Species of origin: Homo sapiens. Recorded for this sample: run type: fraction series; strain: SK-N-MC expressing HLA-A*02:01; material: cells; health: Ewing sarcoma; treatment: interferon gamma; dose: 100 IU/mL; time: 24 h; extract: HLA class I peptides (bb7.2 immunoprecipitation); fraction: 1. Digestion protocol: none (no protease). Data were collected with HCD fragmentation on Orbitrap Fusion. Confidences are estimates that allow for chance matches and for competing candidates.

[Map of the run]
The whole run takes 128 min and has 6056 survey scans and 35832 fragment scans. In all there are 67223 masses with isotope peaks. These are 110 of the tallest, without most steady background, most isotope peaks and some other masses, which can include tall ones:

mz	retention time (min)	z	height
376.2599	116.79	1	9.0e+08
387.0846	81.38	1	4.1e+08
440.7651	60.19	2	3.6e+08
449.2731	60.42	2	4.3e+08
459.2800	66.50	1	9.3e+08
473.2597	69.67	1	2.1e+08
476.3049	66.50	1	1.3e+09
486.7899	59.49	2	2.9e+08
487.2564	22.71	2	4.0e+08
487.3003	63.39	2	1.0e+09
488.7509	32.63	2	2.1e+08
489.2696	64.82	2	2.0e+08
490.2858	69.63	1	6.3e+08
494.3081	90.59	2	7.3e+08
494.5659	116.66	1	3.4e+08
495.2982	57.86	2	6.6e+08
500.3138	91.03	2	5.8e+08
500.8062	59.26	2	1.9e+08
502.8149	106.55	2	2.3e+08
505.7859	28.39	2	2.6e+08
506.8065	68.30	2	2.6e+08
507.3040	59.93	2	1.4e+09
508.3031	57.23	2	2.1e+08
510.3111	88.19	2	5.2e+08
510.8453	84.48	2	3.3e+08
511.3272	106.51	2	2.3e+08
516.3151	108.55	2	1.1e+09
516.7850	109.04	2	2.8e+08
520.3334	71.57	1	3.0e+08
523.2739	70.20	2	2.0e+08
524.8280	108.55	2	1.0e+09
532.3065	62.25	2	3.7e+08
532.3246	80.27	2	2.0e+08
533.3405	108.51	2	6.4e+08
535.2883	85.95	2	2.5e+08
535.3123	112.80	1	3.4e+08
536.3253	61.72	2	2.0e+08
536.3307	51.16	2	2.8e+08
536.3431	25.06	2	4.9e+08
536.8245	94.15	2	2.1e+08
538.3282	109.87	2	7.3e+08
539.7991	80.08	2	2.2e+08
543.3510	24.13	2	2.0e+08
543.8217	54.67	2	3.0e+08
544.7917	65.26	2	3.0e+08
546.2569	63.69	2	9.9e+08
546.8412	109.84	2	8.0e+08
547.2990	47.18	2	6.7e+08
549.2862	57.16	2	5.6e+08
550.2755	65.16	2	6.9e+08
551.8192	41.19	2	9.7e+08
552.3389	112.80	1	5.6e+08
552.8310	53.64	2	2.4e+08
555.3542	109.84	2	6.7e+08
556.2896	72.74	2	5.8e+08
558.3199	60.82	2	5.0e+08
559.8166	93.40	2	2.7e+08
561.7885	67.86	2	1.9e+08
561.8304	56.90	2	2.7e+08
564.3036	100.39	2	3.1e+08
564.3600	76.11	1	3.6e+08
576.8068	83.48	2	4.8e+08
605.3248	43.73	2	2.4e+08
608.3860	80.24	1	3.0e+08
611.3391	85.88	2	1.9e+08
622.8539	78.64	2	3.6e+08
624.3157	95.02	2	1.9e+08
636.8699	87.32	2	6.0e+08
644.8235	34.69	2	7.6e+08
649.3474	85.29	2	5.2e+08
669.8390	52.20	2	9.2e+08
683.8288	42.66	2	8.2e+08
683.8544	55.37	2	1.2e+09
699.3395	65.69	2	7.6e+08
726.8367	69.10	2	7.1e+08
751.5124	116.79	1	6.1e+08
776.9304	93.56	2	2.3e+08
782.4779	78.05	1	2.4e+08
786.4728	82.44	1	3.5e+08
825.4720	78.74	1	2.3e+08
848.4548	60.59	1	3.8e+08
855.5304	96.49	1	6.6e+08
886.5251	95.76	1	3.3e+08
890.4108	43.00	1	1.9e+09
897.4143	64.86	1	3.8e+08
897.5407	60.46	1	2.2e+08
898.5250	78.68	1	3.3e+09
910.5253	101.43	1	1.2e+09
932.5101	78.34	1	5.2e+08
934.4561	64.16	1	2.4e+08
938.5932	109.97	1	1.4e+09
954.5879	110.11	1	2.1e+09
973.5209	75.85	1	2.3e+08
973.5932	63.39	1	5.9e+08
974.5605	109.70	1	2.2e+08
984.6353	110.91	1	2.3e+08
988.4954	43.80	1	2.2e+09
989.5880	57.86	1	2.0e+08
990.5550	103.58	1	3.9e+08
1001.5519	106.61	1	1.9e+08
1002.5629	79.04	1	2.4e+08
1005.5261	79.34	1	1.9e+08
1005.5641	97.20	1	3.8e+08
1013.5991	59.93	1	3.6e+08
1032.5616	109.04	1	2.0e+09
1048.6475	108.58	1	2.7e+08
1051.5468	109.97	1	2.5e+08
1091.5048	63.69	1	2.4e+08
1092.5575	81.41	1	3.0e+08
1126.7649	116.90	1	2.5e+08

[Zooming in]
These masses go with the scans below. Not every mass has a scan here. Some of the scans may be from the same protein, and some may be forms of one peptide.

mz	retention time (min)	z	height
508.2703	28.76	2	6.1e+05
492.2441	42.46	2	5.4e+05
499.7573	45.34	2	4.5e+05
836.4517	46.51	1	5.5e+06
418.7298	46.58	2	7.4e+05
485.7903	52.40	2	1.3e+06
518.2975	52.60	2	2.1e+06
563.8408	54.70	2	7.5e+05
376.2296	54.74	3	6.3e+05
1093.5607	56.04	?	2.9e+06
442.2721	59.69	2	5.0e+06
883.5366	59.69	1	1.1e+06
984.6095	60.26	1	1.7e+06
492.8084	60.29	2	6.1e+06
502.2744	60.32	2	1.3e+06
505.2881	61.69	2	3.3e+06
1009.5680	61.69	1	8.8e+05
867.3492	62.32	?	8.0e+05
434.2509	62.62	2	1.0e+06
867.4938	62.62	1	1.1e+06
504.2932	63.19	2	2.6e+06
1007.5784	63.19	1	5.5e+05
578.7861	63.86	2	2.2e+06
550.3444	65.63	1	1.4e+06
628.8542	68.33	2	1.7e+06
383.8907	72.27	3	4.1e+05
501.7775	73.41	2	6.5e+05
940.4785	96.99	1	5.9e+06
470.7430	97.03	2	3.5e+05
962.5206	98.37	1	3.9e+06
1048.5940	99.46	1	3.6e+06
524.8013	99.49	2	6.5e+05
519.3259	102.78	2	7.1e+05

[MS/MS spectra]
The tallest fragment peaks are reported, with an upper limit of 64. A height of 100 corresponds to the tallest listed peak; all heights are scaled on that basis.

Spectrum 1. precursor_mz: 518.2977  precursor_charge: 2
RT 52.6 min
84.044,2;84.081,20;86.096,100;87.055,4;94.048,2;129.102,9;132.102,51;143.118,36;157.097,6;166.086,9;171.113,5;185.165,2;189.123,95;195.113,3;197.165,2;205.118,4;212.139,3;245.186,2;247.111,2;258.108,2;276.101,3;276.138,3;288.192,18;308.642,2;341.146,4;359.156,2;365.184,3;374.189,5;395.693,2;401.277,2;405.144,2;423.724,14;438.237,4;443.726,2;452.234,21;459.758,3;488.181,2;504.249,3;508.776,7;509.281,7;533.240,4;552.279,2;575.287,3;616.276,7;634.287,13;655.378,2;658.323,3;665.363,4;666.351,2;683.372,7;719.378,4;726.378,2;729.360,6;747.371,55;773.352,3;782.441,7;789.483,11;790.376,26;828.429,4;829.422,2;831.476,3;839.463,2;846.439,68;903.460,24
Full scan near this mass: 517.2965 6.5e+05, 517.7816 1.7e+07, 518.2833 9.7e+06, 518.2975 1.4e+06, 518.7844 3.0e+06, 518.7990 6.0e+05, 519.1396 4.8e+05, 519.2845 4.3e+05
Hits: {"VM[Oxidation]TTRILSV": "35%", "FGAM[Oxidation]VLLVGL": "5%"}
From: Protein Lines homolog 1 (LINS1, Q8NG48), if the peptide is right
Labelled peaks (top candidate):
- 86.096: imm. L/I
- 789.483: y7
- 205.118: y2
- 831.476: b7
- 459.758: b8^2
- 247.111: b2

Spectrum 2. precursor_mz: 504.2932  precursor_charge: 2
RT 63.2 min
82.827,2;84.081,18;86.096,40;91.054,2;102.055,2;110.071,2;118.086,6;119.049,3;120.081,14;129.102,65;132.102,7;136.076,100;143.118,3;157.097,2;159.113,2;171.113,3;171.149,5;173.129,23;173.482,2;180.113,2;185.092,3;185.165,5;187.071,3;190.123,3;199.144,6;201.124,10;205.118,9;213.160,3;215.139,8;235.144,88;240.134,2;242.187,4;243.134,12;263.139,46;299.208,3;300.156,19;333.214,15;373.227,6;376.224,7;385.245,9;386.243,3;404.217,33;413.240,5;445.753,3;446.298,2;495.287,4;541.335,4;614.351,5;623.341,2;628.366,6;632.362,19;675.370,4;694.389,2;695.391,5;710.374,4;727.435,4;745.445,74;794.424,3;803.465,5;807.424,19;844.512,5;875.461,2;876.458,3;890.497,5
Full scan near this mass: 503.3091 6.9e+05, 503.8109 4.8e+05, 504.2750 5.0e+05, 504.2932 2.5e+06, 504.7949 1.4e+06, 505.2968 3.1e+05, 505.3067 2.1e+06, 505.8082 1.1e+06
Hits: {"YVLEGLKSV": "99%"}
From: Erythroid differentiation-related factor 1 (EDRF1, Q3B7T1)
Labelled peaks:
- 136.076: imm. Y
- 235.144: a2
- 745.445: y7
- 263.139: b2
- 86.096: imm. L/I
- 632.362: y6
- 300.156: internal-LEG
- 84.081: imm. K-NH3
- 333.214: y3
- 243.134: internal-LE
- 205.118: y2
- 215.139: y4-NH3^2
- 376.224: b3
- 118.086: y1
- 373.227: y7^2
- 614.351: y6-H2O
- 844.512: y8
- 803.465: b7
- 413.240: internal-LEGL
- 890.497: b8
- 185.165: internal-VL-CO
- 495.287: precursor-H2O^2
- 675.370: b6
- 242.187: internal-LK
- 727.435: y7-H2O
- 299.208: internal-GLK
- 213.160: internal-VL
- 386.243: internal-GLKS
- 187.071: internal-EG
- 445.753: b8^2
- 143.118: internal-GL-CO
- 171.113: internal-GL
- 446.298: y4
- 102.055: imm. E

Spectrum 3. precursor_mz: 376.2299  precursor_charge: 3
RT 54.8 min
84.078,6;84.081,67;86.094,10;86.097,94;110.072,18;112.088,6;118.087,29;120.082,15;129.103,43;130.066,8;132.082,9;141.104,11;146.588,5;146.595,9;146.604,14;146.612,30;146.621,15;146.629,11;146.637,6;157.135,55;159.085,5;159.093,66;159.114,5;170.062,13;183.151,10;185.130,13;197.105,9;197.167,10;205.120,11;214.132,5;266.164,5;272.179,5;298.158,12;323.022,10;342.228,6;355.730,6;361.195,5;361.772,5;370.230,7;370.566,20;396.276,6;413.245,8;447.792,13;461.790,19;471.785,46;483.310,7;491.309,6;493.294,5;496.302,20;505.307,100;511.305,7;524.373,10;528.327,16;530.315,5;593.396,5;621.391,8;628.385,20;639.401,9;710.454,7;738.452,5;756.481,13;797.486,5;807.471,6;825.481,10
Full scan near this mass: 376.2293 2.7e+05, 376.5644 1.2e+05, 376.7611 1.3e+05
Hits: {"ALWKGRPLSV": "99%"}
From: tRNA (uracil-5-)-methyltransferase homolog A (TRMT2A, Q8IZ69)
Labelled peaks:
- 505.307: b9^2
- 86.097: imm. L/I
- 84.081: imm. K-NH3
- 159.093: imm. W
- 157.135: a2
- 471.785: y8^2
- 118.087: y1
- 496.302: b9-H2O^2
- 628.385: y6
- 461.790: b8^2
- 528.327: y9^2
- 185.130: b2
- 756.481: y7
- 205.120: y2
- 370.230: precursor-H2O^3
- 112.088: imm. R-NH3
- 342.228: internal-KGR
- 214.132: internal-GR

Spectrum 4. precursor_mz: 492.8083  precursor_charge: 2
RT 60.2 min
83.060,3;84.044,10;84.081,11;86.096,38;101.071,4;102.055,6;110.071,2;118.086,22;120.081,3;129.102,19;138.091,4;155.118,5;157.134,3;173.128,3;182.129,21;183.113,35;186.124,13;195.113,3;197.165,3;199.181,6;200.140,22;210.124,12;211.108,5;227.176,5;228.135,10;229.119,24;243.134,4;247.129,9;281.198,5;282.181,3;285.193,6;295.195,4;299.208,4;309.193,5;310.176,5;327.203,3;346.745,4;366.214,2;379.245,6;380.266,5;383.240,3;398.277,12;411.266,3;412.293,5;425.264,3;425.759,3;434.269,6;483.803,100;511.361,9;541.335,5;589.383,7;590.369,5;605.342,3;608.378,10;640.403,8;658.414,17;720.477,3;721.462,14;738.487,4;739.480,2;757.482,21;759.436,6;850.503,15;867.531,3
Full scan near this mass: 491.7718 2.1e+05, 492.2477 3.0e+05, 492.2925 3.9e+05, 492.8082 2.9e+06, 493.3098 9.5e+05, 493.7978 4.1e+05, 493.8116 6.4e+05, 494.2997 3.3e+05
Hits: {"QVVGKLIEV": "99%"}
From: DNA topoisomerase 2-beta (TOP2B, Q02880)
Labelled peaks:
- 483.803: precursor-H2O^2
- 86.096: imm. L/I
- 229.119: y2-H2O
- 118.086: y1
- 200.140: a2
- 757.482: y7
- 658.414: y6
- 850.503: b8-NH3
- 721.462: b7-NH3
- 186.124: internal-GK
- 210.124: b2-H2O
- 398.277: internal-VGKL
- 84.081: imm. K-NH3
- 608.378: b6-NH3
- 228.135: b2
- 84.044: imm. E-H2O
- 247.129: y2
- 640.403: y6-H2O
- 379.245: y7^2
- 285.193: internal-VGK
- 199.181: internal-LI-CO
- 102.055: imm. E
- 434.269: b8^2
- 310.176: b3-NH3
- 309.193: b3-H2O
- 227.176: internal-LI
- 412.293: internal-GKLI
- 211.108: b2-NH3
- 101.071: a1
- 299.208: a3
- 738.487: b7
- 243.134: internal-IE
- 425.264: b8-H2O^2
- 720.477: b7-H2O
- 425.759: b8-NH3^2
- 327.203: b3
- 867.531: b8
- 366.214: b4-H2O

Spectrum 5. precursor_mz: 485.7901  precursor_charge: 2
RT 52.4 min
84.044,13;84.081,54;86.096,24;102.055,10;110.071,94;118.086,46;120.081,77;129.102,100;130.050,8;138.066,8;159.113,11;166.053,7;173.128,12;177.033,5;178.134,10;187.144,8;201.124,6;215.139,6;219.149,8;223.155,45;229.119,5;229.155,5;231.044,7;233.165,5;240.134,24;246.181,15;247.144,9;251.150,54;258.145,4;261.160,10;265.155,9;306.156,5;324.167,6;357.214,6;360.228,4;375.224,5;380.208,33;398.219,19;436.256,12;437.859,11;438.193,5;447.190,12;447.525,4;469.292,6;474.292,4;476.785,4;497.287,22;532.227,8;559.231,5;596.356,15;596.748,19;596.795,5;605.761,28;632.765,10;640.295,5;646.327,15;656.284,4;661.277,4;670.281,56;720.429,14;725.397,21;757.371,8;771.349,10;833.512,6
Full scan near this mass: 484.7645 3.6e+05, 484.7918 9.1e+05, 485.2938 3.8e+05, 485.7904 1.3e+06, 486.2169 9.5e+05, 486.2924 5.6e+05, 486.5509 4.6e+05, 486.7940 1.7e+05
Hits: {"HLFVVEKV": "99%"}
From: Inhibitor of Bruton tyrosine kinase (IBTK, Q9P2D0)
Labelled peaks:
- 110.071: imm. H
- 120.081: imm. F
- 251.150: b2
- 84.081: imm. K-NH3
- 118.086: y1
- 223.155: a2
- 380.208: b3-H2O
- 86.096: imm. L/I
- 240.134: internal-EK-H2O
- 497.287: b4
- 725.397: b6
- 398.219: b3
- 246.181: y2
- 596.356: b5
- 720.429: y6
- 84.044: imm. E-H2O
- 261.160: internal-LF
- 102.055: imm. E
- 247.144: internal-FV
- 219.149: internal-FV-CO
- 201.124: internal-VE-CO
- 469.292: a4
- 833.512: y7
- 357.214: y3-H2O
- 229.155: y2-NH3
- 233.165: internal-LF-CO
- 375.224: y3
- 229.119: internal-VE
- 476.785: precursor-H2O^2
- 360.228: internal-LFV
- 258.145: internal-EK
- 474.292: y4

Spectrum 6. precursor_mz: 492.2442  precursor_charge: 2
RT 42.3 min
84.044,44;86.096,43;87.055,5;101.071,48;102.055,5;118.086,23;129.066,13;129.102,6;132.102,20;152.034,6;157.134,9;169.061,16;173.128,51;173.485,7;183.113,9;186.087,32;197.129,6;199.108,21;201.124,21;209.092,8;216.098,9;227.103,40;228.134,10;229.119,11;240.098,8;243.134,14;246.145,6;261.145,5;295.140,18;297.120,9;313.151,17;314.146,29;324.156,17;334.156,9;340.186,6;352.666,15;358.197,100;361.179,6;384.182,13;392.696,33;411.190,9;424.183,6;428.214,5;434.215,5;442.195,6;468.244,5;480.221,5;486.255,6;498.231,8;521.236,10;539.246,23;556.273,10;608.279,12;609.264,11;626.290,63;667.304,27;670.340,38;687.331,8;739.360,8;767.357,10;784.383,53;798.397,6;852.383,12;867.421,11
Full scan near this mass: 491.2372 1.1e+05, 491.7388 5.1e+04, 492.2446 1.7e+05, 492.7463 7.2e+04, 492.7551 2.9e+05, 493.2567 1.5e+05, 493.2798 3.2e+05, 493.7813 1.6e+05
Hits: {"GQQPSQPEL": "99%"}
From: E3 ubiquitin-protein ligase UBR3 (UBR3, Q6ZT12)
Labelled peaks:
- 358.197: y3
- 626.290: b6
- 101.071: imm. Q
- 84.044: imm. E-H2O
- 86.096: imm. L/I
- 670.340: y6
- 186.087: b2
- 314.146: b3
- 539.246: internal-PSQPE
- 132.102: y1
- 295.140: internal-QPS-H2O
- 313.151: internal-QPS
- 169.061: b2-NH3
- 243.134: y2-H2O
- 852.383: b8
- 608.279: b6-H2O
- 609.264: b6-NH3
- 297.120: b3-NH3
- 498.231: b5
- 486.255: y4
- 798.397: y7
- 340.186: y3-H2O
- 442.195: internal-SQPE
- 102.055: imm. E
- 261.145: y2
- 480.221: b5-H2O
- 468.244: y4-H2O
Further peaks fit a co-eluting peptide: SLPPESQQV/2 at m/z 492.75, with y1 118.086, b2 201.124, y2 246.145, y6 687.331, b7 739.360, y7 784.383, b8 867.421

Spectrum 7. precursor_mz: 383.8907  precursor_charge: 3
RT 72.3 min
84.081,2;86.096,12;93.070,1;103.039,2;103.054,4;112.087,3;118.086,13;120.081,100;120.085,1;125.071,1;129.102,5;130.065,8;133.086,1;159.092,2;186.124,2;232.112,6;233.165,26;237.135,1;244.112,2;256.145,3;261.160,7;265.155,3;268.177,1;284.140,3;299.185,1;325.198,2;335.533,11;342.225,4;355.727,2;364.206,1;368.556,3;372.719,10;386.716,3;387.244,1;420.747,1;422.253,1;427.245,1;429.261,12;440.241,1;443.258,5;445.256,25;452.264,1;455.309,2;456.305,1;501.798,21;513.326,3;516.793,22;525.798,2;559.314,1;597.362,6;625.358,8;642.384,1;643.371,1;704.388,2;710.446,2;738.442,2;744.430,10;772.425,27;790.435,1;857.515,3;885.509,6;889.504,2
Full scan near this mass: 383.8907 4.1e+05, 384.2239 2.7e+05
Hits: {"FLGKRPWFV": "98%"}
From: Glutathione S-transferase Mu 4 (GSTM4, Q03013)
Labelled peaks:
- 120.081: imm. F
- 233.165: a2
- 445.256: y7^2
- 516.793: b8^2
- 501.798: y8^2
- 118.086: y1
- 86.096: imm. L/I
- 261.160: b2
- 885.509: b7
- 443.258: b7^2
- 342.225: internal-GKR
- 284.140: internal-PW
- 857.515: a7
- 256.145: internal-PW-CO
- 265.155: y2
- 112.087: imm. R-NH3
- 186.124: internal-GK
- 159.092: imm. W
- 889.504: y7
- 84.081: imm. K-NH3
- 455.309: internal-LGKR
- 704.388: y5
- 440.241: internal-RPW

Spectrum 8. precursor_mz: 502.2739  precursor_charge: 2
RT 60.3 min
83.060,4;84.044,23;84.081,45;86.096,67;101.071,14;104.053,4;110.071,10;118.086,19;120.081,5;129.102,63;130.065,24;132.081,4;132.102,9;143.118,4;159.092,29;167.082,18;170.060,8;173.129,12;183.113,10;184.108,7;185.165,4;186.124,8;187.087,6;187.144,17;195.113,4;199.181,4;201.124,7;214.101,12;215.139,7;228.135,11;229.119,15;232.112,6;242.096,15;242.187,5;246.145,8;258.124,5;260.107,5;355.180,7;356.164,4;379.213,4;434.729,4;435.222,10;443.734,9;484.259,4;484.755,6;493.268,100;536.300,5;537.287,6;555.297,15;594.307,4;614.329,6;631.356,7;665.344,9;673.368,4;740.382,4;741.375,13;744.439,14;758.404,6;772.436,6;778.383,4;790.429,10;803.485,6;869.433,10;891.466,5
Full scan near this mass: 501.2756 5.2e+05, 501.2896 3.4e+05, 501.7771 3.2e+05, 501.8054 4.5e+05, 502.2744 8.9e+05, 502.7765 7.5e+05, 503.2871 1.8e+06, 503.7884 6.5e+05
Hits: {"QMIKAWQV": "98%"}
From: Modulator of apoptosis 1 (MOAP1, Q96BY2)
Labelled peaks:
- 493.268: precursor-H2O^2
- 86.096: imm. L/I
- 84.081: imm. K-NH3
- 159.092: imm. W
- 84.044: imm. Q-NH3
- 118.086: y1
- 555.297: b5-NH3
- 229.119: y2-NH3
- 242.096: b2-H2O
- 744.439: y6
- 101.071: a1
- 741.375: b6-NH3
- 228.135: y2-H2O
- 869.433: b7-NH3
- 435.222: b7-NH3^2
- 443.734: b7^2
- 246.145: y2
- 631.356: y5
- 355.180: b3-H2O
- 758.404: b6
- 614.329: y5-NH3
- 232.112: a2
- 260.107: b2
- 258.124: internal-AW
- 242.187: internal-IK
- 104.053: imm. M
- 356.164: b3-NH3
- 434.729: b7-H2O^2
- 484.259: b4-NH3

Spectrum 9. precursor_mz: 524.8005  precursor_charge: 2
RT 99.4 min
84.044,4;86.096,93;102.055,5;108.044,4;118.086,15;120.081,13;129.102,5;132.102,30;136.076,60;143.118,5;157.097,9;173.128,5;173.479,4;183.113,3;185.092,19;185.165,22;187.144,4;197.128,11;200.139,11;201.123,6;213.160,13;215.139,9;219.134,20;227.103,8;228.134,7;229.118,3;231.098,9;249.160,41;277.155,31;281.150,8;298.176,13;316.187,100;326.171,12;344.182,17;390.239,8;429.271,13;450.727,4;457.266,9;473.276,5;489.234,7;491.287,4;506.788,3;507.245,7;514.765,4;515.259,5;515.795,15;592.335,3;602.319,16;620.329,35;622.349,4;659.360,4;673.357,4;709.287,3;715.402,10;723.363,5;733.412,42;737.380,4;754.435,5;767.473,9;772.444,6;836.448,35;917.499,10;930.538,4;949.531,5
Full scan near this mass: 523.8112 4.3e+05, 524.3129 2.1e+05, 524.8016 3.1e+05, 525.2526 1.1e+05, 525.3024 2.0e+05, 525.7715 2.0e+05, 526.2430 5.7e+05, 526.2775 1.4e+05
Hits: {"YIITEIPSL": "99%"}
From: Adenylate kinase 9 (AK9, Q5TCS8)
Labelled peaks:
- 316.187: y3
- 86.096: imm. L/I
- 136.076: imm. Y
- 733.412: b6
- 249.160: a2
- 620.329: b5
- 277.155: b2
- 132.102: y1
- 219.134: y2
- 185.092: internal-PS
- 344.182: internal-ITE
- 602.319: b5-H2O
- 515.795: precursor-H2O^2
- 429.271: y4
- 298.176: y3-H2O
- 326.171: internal-ITE-H2O
- 197.128: internal-IT-H2O
- 917.499: b8
- 715.402: b6-H2O
- 231.098: internal-TE
- 457.266: internal-IITE
- 157.097: internal-PS-CO
- 215.139: internal-IT
- 390.239: b3
- 772.444: y7
- 201.123: y2-H2O
- 102.055: imm. E
- 754.435: y7-H2O
- 473.276: b4-H2O
- 187.144: internal-IT-CO
- 84.044: imm. E-H2O
- 491.287: b4
- 659.360: y6
- 592.335: a5

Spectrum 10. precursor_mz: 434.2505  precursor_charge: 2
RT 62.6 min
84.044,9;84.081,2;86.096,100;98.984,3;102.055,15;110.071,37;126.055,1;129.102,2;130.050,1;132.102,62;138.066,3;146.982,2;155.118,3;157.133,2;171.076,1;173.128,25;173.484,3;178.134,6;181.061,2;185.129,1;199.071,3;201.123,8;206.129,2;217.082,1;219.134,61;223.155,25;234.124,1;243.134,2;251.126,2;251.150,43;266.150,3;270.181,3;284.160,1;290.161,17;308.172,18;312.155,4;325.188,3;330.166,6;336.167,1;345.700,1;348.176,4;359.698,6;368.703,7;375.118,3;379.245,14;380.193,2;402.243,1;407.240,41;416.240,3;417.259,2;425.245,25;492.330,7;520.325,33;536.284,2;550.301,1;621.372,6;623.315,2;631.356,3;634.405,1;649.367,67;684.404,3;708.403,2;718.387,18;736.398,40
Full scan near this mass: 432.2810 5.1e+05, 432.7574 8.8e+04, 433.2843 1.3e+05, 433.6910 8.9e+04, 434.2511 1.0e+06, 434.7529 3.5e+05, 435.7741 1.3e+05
Hits: {"HLGVIESI": "90%"}
From: Peptidylprolyl isomerase domain and WD repeat-containing protein 1 (PPWD1, Q96BP3)
Labelled peaks:
- 86.096: imm. L/I
- 649.367: b6
- 132.102: y1
- 219.134: y2
- 251.150: b2
- 407.240: b4
- 736.398: b7
- 110.071: imm. H
- 520.325: b5
- 223.155: a2
- 425.245: precursor-H2O^2
- 718.387: b7-H2O
- 308.172: b3
- 290.161: b3-H2O
- 102.055: imm. E
- 379.245: a4
- 84.044: imm. E-H2O
- 201.123: y2-H2O
- 368.703: b7^2
- 492.330: a5
- 359.698: b7-H2O^2
- 330.166: y3-H2O
- 621.372: a6
- 348.176: y3
- 270.181: internal-LGV
- 199.071: internal-ES-H2O
- 325.188: b6^2
- 631.356: b6-H2O
- 243.134: internal-IE
- 708.403: a7
- 217.082: internal-ES

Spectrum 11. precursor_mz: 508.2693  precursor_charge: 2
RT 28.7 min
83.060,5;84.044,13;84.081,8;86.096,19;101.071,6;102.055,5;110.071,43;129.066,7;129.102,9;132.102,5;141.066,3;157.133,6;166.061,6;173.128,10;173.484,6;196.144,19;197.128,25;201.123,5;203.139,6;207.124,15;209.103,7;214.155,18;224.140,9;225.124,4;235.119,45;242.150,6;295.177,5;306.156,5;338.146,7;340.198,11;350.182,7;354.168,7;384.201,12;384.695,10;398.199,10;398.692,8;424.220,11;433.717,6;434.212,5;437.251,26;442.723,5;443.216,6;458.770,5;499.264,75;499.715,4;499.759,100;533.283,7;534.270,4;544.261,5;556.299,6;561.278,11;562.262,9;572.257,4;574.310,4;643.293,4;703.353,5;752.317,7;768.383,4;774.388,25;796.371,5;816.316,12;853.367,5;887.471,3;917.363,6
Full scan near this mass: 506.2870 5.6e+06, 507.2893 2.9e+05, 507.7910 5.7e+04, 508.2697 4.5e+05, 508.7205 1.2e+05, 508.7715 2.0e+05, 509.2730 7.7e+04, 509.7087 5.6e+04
Hits: {"QLAEHPHAL": "99%"}
From: 3'-5' exoribonuclease HELZ2 (HELZ2, Q9BYK8)
Labelled peaks:
- 499.759: precursor-NH3^2
- 499.264: precursor-H2O^2
- 235.119: internal-HP
- 110.071: imm. H
- 437.251: y4
- 774.388: y7
- 86.096: imm. L/I
- 214.155: a2
- 207.124: internal-HP-CO
- 84.044: imm. E-H2O
- 340.198: y3
- 561.278: b5-H2O
- 424.220: b4-H2O
- 398.199: b7-H2O^2
- 562.262: b5-NH3
- 224.140: b2-H2O
- 398.692: b7-NH3^2
- 209.103: internal-HA
- 338.146: internal-AEH
- 203.139: y2
- 101.071: a1
- 443.216: internal-HPHA
- 242.150: b2
- 433.717: b8-H2O^2
- 442.723: b8^2
- 132.102: y1
- 434.212: b8-NH3^2
- 295.177: b3-H2O
- 306.156: internal-PHA
- 703.353: y6
- 796.371: b7-NH3
- 102.055: imm. E
- 225.124: b2-NH3
- 574.310: y5
- 887.471: y8

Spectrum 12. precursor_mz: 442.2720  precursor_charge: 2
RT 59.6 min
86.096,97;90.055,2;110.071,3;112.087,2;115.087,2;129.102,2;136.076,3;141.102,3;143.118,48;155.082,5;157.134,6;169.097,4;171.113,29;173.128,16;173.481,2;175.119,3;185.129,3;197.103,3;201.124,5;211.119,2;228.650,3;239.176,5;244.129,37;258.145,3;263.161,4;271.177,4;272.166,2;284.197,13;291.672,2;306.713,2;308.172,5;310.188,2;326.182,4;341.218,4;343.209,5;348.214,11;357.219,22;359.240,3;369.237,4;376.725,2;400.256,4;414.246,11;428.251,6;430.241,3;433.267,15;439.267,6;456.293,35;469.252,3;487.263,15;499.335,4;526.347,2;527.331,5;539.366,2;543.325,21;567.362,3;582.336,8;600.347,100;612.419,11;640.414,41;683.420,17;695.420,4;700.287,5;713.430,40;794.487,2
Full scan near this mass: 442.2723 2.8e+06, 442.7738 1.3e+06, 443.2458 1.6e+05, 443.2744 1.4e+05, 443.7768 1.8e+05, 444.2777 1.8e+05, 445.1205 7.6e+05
Hits: {"GLLGSPARL": "99%"}
From: Protein FAM131A (FAM131A, Q6UXB0)
Labelled peaks:
- 600.347: y6
- 86.096: imm. L/I
- 143.118: a2
- 713.430: y7
- 456.293: y4
- 171.113: b2
- 357.219: y7^2
- 543.325: y5
- 433.267: precursor-H2O^2
- 284.197: b3
- 348.214: y7-H2O^2
- 582.336: y6-H2O
- 428.251: b5
- 439.267: y4-NH3
- 271.177: y2-NH3
- 263.161: y5-H2O^2
- 341.218: b4
- 169.097: internal-PA
- 695.420: y7-H2O
- 400.256: a5
- 359.240: y3
- 228.650: y4^2
- 258.145: internal-LGS
- 141.102: internal-PA-CO
- 112.087: imm. R-NH3
- 291.672: y6-H2O^2
- 272.166: y5^2
- 376.725: b8^2

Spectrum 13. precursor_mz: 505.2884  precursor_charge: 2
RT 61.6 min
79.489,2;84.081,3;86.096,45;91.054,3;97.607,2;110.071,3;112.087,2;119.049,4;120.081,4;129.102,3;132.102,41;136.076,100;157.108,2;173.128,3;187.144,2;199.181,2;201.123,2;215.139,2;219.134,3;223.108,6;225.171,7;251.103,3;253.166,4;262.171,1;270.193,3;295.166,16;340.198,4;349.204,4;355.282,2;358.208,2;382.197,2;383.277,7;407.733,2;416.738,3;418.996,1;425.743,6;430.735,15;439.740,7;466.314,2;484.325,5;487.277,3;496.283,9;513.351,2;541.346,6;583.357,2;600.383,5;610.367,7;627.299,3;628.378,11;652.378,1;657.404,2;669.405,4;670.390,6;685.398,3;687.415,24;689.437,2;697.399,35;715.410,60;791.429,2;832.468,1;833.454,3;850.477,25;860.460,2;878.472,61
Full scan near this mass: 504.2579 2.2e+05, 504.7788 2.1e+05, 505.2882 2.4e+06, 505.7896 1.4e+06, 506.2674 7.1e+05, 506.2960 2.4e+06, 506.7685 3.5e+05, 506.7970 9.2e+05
Hits: {"RLLTGSSYL": "99%"}
From: DmX-like protein 1 (DMXL1, Q9Y485)
Labelled peaks:
- 136.076: imm. Y
- 878.472: b8
- 715.410: b7
- 86.096: imm. L/I
- 132.102: y1
- 697.399: b7-H2O
- 850.477: a8
- 687.415: a7
- 295.166: y2
- 430.735: b8-H2O^2
- 628.378: b6
- 496.283: precursor-H2O^2
- 610.367: b6-H2O
- 439.740: b8^2
- 383.277: b3
- 223.108: internal-SY-CO
- 541.346: b5
- 484.325: b4
- 600.383: a6
- 253.166: b2-NH3
- 349.204: b7-H2O^2
- 270.193: b2
- 251.103: internal-SY
- 627.299: y6
- 215.139: internal-LT
- 355.282: a3
- 466.314: b4-H2O
- 860.460: b8-H2O
- 382.197: y3
- 112.087: imm. R-NH3
- 358.208: b7^2
- 187.144: internal-LT-CO
- 513.351: a5
- 262.171: b5-H2O^2

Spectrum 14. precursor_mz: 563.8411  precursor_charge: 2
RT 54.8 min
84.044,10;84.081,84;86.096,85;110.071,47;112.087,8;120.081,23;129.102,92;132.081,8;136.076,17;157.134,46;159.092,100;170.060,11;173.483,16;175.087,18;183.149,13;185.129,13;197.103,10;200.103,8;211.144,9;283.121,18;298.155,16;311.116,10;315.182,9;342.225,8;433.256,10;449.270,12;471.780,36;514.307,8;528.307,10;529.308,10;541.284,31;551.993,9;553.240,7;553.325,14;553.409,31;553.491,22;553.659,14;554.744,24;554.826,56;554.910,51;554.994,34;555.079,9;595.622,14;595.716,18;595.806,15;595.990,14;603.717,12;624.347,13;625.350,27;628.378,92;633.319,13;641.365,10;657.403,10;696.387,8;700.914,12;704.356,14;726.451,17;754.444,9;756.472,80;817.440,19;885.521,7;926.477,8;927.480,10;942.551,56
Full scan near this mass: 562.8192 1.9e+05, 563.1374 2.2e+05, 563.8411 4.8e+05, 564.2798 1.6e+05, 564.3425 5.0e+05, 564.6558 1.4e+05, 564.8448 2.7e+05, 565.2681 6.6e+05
Same neutral mass as scan 3, at another charge and at about the same time. The peaks in common include scan 3's b2, y6, y7 and y8^2.
Hits: {"ALWKGRPLSV": "90%"}
From: tRNA (uracil-5-)-methyltransferase homolog A (TRMT2A, Q8IZ69)
Labelled peaks:
- 159.092: imm. W
- 628.378: y6
- 86.096: imm. L/I
- 84.081: imm. K-NH3
- 756.472: y7
- 942.551: y8
- 157.134: a2
- 471.780: y8^2
- 185.129: b2
- 528.307: internal-WKGR
- 112.087: imm. R-NH3
- 342.225: internal-KGR

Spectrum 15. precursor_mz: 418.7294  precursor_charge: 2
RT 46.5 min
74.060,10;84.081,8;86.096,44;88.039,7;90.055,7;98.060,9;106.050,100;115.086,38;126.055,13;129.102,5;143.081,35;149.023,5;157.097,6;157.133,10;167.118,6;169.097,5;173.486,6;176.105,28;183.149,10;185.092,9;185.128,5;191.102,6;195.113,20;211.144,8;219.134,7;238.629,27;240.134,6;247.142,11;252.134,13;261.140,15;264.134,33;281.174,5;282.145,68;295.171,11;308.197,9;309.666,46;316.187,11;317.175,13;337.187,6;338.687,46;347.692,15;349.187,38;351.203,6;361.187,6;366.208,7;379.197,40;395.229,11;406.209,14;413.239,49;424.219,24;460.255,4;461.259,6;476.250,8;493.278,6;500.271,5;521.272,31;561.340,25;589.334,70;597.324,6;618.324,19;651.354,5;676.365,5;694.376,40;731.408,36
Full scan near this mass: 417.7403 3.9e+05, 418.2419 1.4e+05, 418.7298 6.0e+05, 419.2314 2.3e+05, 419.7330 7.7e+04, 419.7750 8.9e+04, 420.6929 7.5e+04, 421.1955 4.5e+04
Hits: {"AAPPSPPLS": "99%"}
From: Extracellular matrix protein 1 (ECM1, Q16610)
Labelled peaks:
- 106.050: y1
- 589.334: internal-PPSPPL
- 282.145: internal-PPS
- 413.239: y4
- 86.096: imm. L/I
- 379.197: internal-PPSP
- 694.376: y7
- 115.086: a2
- 731.408: b8
- 143.081: b2
- 264.134: internal-PPS-H2O
- 521.272: b6
- 424.219: b5
- 195.113: internal-PP
- 618.324: b7
- 406.209: b5-H2O
- 316.187: y3
- 395.229: y4-H2O
- 183.149: internal-PL-CO
- 308.197: internal-PPL
- 185.092: internal-PS
- 211.144: internal-PL
- 476.250: internal-PPSPP
- 219.134: y2
- 88.039: y1-H2O
- 167.118: internal-PP-CO
- 597.324: y6
- 493.278: a6
- 240.134: b3
- 337.187: b4
- 157.097: internal-PS-CO
- 169.097: internal-AP
- 676.365: y7-H2O
- 500.271: y5

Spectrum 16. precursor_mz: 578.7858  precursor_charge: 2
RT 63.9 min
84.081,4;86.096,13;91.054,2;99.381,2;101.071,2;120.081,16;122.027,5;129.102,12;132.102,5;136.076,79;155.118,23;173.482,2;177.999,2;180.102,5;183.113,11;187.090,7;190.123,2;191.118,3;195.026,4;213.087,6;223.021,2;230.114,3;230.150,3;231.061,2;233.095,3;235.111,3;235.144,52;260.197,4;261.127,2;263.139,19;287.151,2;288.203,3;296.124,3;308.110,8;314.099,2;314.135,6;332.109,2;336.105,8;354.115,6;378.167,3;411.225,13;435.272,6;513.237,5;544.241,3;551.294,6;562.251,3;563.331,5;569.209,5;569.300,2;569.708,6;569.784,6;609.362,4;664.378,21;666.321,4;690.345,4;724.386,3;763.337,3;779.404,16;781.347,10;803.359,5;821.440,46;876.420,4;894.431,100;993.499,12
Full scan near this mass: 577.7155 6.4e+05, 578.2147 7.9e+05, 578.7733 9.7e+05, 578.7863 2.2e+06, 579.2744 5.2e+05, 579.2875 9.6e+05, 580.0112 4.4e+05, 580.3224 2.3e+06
Hits: {"YVDDTQFLR": "99%"}
From: HLA class I histocompatibility antigen, alpha chain F (HLA-F, P30511)
Labelled peaks:
- 894.431: y7
- 136.076: imm. Y
- 235.144: a2
- 664.378: y5
- 263.139: b2
- 779.404: y6
- 120.081: imm. F
- 86.096: imm. L/I
- 993.499: y8
- 435.272: y3
- 569.784: precursor-H2O^2
- 563.331: y4
- 876.420: y7-H2O
- 378.167: b3
- 230.114: internal-TQ
- 288.203: y2
- 231.061: internal-DD
- 314.099: internal-DDT-H2O
- 332.109: internal-DDT
- 101.071: imm. Q

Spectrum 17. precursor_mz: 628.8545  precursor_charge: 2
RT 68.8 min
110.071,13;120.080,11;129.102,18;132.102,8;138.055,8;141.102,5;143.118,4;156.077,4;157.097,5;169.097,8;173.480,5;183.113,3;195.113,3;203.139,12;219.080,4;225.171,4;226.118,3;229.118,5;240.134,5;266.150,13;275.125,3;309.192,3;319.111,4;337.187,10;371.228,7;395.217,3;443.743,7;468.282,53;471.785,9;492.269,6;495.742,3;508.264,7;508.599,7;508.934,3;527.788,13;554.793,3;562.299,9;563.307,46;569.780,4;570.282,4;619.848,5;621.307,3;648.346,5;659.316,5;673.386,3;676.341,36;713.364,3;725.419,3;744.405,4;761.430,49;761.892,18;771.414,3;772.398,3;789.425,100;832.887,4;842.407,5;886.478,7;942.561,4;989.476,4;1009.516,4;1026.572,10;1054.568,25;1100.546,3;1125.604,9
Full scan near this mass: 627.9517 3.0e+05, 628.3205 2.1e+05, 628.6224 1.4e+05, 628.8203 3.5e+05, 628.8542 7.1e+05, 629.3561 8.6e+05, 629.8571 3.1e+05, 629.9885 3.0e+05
Hits: {"RLYENLPPAAL": "99%"}
From: 3'-5' exoribonuclease HELZ2 (HELZ2, Q9BYK8)
Labelled peaks:
- 789.425: b6
- 468.282: y5
- 761.430: a6
- 563.307: b10^2
- 676.341: b5
- 1054.568: b9
- 266.150: internal-PPA
- 527.788: b9^2
- 203.139: y2
- 337.187: internal-PPAA
- 1026.572: a9
- 1125.604: b10
- 562.299: b4
- 132.102: y1
- 169.097: internal-PA
- 443.743: b7^2
- 371.228: y4
- 886.478: b7
- 492.269: b8^2
- 240.134: internal-PAA
- 141.102: internal-PA-CO
- 619.848: precursor-H2O^2
- 648.346: a5
- 659.316: b5-NH3
- 771.414: b6-H2O
- 195.113: internal-PP
- 395.217: b6^2
- 772.398: b6-NH3
- 554.793: b10-NH3^2

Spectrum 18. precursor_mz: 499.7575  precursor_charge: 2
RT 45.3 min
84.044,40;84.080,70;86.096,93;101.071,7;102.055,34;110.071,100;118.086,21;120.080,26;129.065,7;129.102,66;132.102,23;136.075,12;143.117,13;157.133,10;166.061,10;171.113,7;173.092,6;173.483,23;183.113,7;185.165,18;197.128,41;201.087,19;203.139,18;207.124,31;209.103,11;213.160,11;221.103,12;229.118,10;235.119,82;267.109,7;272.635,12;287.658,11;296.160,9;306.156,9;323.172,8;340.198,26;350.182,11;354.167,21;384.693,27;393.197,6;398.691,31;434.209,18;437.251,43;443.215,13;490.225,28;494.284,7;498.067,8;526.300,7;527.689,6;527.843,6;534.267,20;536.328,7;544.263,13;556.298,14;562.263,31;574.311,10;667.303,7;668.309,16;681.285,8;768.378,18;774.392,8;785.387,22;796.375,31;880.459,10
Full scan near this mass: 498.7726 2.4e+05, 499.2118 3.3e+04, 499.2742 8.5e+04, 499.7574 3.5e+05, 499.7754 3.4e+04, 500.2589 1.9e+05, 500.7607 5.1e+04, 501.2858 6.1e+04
Compared with scan 11, the neutral mass is about 17.02 Da lighter. Shared peaks include scan 11's y1, y2, y3, y4, y5 and y7. Shifted by that mass, divided by the ion's charge: that scan's b8^2 to 434.209.
Hits: {"[Gln->pyro-Glu]-QLAEHPHAL": "99%"}
From: 3'-5' exoribonuclease HELZ2 (HELZ2, Q9BYK8)
Labelled peaks:
- 110.071: imm. H
- 86.096: imm. L/I
- 437.251: y4
- 197.128: a2
- 84.044: a1
- 102.055: imm. E
- 796.375: b7
- 398.691: b7^2
- 562.263: b5
- 340.198: y3
- 132.102: y1
- 534.267: a5
- 203.139: y2
- 434.209: b8^2
- 768.378: a7
- 443.215: internal-HPHA
- 287.658: y5^2
- 574.311: y5
- 296.160: b3
- 306.156: internal-PHA
- 774.392: y7
- 101.071: imm. Q

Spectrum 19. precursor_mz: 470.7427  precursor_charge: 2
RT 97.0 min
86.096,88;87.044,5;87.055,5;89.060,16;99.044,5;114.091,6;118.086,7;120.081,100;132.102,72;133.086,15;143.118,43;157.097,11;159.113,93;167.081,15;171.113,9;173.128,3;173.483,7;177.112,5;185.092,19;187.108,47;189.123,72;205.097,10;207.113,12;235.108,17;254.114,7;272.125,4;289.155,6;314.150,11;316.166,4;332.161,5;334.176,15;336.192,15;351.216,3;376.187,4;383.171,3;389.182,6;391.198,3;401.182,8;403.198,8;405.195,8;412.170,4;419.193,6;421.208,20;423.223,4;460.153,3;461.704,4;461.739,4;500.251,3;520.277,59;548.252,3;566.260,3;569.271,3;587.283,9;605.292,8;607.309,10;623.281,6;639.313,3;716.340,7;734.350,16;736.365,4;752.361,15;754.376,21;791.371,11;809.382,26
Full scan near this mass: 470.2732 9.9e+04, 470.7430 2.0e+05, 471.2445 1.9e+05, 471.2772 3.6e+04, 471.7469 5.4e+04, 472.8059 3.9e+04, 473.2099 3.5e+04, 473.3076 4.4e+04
Hits: {"SVFSPSFGL": "99%"}
From: DNA topoisomerase 2-beta (TOP2B, Q02880)
Labelled peaks:
- 120.081: imm. F
- 159.113: a2
- 86.096: imm. L/I
- 132.102: y1
- 189.123: y2
- 520.277: y5
- 187.108: b2
- 809.382: b8
- 754.376: y7
- 421.208: b4
- 185.092: internal-SP
- 235.108: internal-FS
- 734.350: b7-H2O
- 336.192: y3
- 752.361: b7
- 167.081: internal-SP-H2O
- 334.176: b3
- 207.113: internal-FS-CO
- 791.371: b8-H2O
- 314.150: internal-FSP-H2O
- 157.097: internal-SP-CO
- 607.309: y6
- 205.097: internal-FG
- 171.113: y2-H2O
- 587.283: b6-H2O
- 605.292: b6
- 403.198: b4-H2O
- 254.114: internal-SPS-H2O
- 389.182: internal-PSFG
- 114.091: y1-H2O
- 419.193: internal-FSPS
- 332.161: internal-FSP
- 461.739: precursor-H2O^2
- 736.365: y7-H2O
- 316.166: b3-H2O
- 423.223: y4
- 272.125: internal-SPS
- 500.251: b5-H2O

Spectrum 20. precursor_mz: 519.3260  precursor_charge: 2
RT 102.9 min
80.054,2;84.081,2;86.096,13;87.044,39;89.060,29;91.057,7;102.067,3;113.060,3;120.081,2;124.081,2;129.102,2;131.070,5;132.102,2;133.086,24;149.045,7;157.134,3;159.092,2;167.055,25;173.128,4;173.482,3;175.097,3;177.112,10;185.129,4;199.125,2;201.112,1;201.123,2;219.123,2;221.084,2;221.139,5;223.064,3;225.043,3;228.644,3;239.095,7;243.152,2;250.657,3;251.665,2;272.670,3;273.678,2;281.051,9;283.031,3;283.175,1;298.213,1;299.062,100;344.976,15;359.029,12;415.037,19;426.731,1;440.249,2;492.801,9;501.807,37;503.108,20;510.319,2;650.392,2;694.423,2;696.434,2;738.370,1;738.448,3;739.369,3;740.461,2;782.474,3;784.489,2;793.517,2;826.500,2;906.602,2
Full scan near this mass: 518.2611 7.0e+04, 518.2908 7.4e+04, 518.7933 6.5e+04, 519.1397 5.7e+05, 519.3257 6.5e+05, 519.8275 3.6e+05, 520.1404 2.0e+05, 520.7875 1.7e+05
Hits: not identified

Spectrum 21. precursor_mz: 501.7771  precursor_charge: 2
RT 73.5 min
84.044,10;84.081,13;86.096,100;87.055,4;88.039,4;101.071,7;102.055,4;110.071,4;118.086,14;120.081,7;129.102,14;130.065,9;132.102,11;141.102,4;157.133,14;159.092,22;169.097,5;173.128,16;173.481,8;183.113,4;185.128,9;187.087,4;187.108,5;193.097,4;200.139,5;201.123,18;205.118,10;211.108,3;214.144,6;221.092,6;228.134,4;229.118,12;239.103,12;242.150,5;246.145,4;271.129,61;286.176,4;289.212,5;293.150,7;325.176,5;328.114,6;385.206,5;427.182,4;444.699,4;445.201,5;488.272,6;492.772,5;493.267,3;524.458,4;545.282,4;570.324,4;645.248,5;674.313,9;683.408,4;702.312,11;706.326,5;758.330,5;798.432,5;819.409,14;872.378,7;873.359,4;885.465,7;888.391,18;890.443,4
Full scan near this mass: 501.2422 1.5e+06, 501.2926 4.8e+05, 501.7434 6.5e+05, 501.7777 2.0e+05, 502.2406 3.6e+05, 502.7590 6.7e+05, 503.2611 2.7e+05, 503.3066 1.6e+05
Hits: {"TVLQQIDSV": "99%"}
From: Cytochrome b-c1 complex subunit 2, mitochondrial (UQCRC2, P22695)
Labelled peaks:
- 86.096: imm. L/I
- 201.123: b2
- 173.128: a2
- 118.086: y1
- 205.118: y2
- 84.044: imm. Q-NH3
- 101.071: imm. Q
- 885.465: b8
- 187.108: y2-H2O
- 492.772: precursor-H2O^2
- 798.432: b7
- 683.408: b6
- 88.039: imm. D
- 183.113: b2-H2O
- 570.324: b5
- 493.267: precursor-NH3^2

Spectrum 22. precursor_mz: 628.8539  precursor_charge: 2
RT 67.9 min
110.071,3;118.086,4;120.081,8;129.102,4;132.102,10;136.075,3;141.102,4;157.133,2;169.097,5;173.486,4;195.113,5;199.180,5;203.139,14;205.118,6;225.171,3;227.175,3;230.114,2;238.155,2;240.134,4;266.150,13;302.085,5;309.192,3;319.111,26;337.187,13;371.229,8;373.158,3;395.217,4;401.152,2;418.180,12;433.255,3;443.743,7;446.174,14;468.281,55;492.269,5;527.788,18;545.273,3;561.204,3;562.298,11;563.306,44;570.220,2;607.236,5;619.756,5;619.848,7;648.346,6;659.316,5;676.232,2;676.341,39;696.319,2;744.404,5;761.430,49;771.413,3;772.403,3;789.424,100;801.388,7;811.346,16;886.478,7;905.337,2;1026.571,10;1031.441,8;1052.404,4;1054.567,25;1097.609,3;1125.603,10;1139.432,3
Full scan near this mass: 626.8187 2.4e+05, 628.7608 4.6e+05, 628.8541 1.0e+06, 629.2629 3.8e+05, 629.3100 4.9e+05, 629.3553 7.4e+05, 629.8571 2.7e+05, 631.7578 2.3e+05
The same precursor as scan 17. Shared peaks include scan 17's b9, b9^2, b10, b10^2, y1, y2, y4 and y5.
Hits: {"RLYENLPPAAL": "99%"}
From: 3'-5' exoribonuclease HELZ2 (HELZ2, Q9BYK8)
Labelled peaks:
- 789.424: b6
- 468.281: y5
- 761.430: a6
- 563.306: b10^2
- 676.341: b5
- 1054.567: b9
- 527.788: b9^2
- 203.139: y2
- 266.150: internal-PPA
- 337.187: internal-PPAA
- 562.298: b4
- 132.102: y1
- 1026.571: a9
- 1125.603: b10
- 371.229: y4
- 886.478: b7
- 443.743: b7^2
- 619.848: precursor-H2O^2
- 648.346: a5
- 195.113: internal-PP
- 659.316: b5-NH3
- 492.269: b8^2
- 169.097: internal-PA
- 395.217: b6^2
- 240.134: internal-PAA
- 141.102: internal-PA-CO
- 772.403: b6-NH3
- 433.255: b3
- 771.413: b6-H2O
- 136.075: imm. Y
- 1097.609: a10
- 545.273: b4-NH3

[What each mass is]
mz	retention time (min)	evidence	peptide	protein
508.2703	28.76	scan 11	QLAEHPHAL	HELZ2
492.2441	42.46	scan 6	GQQPSQPEL	UBR3
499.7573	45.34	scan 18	[Gln->pyro-Glu]-QLAEHPHAL	HELZ2
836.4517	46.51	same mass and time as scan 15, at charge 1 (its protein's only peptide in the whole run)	AAPPSPPLS	ECM1 (rests on one peptide)
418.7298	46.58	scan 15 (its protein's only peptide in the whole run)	AAPPSPPLS	ECM1 (rests on one peptide)
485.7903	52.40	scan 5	HLFVVEKV	IBTK
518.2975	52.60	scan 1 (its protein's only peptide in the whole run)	VM[Oxidation]TTRILSV (only a guess)	LINS1, if the peptide is right (rests on one peptide)
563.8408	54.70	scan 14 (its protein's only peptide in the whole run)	ALWKGRPLSV	TRMT2A (rests on one peptide)
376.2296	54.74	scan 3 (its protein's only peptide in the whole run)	ALWKGRPLSV	TRMT2A (rests on one peptide)
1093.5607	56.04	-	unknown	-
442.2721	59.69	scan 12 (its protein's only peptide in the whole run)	GLLGSPARL	FAM131A (rests on one peptide)
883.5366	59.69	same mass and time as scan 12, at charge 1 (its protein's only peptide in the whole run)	GLLGSPARL	FAM131A (rests on one peptide)
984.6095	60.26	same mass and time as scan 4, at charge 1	QVVGKLIEV	TOP2B
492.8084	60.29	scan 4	QVVGKLIEV	TOP2B
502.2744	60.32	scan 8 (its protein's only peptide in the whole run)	QMIKAWQV	MOAP1 (rests on one peptide)
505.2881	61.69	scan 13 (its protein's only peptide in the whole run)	RLLTGSSYL	DMXL1 (rests on one peptide)
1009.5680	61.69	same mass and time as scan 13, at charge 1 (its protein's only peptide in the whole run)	RLLTGSSYL	DMXL1 (rests on one peptide)
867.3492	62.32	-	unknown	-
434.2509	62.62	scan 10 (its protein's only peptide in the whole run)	HLGVIESI	PPWD1 (rests on one peptide)
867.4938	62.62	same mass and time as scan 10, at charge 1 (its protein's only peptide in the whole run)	HLGVIESI	PPWD1 (rests on one peptide)
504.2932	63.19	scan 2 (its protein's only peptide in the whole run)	YVLEGLKSV	EDRF1 (rests on one peptide)
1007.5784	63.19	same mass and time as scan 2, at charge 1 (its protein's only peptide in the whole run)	YVLEGLKSV	EDRF1 (rests on one peptide)
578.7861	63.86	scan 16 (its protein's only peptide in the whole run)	YVDDTQFLR	HLA-F (rests on one peptide)
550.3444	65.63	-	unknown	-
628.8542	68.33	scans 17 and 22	RLYENLPPAAL	HELZ2
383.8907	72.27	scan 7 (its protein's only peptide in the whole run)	FLGKRPWFV	GSTM4 (rests on one peptide)
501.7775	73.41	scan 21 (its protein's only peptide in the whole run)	TVLQQIDSV	UQCRC2 (rests on one peptide)
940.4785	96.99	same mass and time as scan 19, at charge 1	SVFSPSFGL	TOP2B
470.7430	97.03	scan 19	SVFSPSFGL	TOP2B
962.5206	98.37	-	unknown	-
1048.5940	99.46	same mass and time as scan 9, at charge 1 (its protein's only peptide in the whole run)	YIITEIPSL	AK9 (rests on one peptide)
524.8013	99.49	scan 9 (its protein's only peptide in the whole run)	YIITEIPSL	AK9 (rests on one peptide)
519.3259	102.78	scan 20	unknown	-

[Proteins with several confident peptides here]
- Scans 4 and 19: 2 peptides of DNA topoisomerase 2-beta (TOP2B, Q02880). These scans cover residues 353-361 and 1473-1481 of its 1626 residues.
- Scans 11, 17, 18 and 22: 2 peptides of 3'-5' exoribonuclease HELZ2 (HELZ2, Q9BYK8). These scans cover residues 1355-1365 and 2024-2032 of its 2896 residues.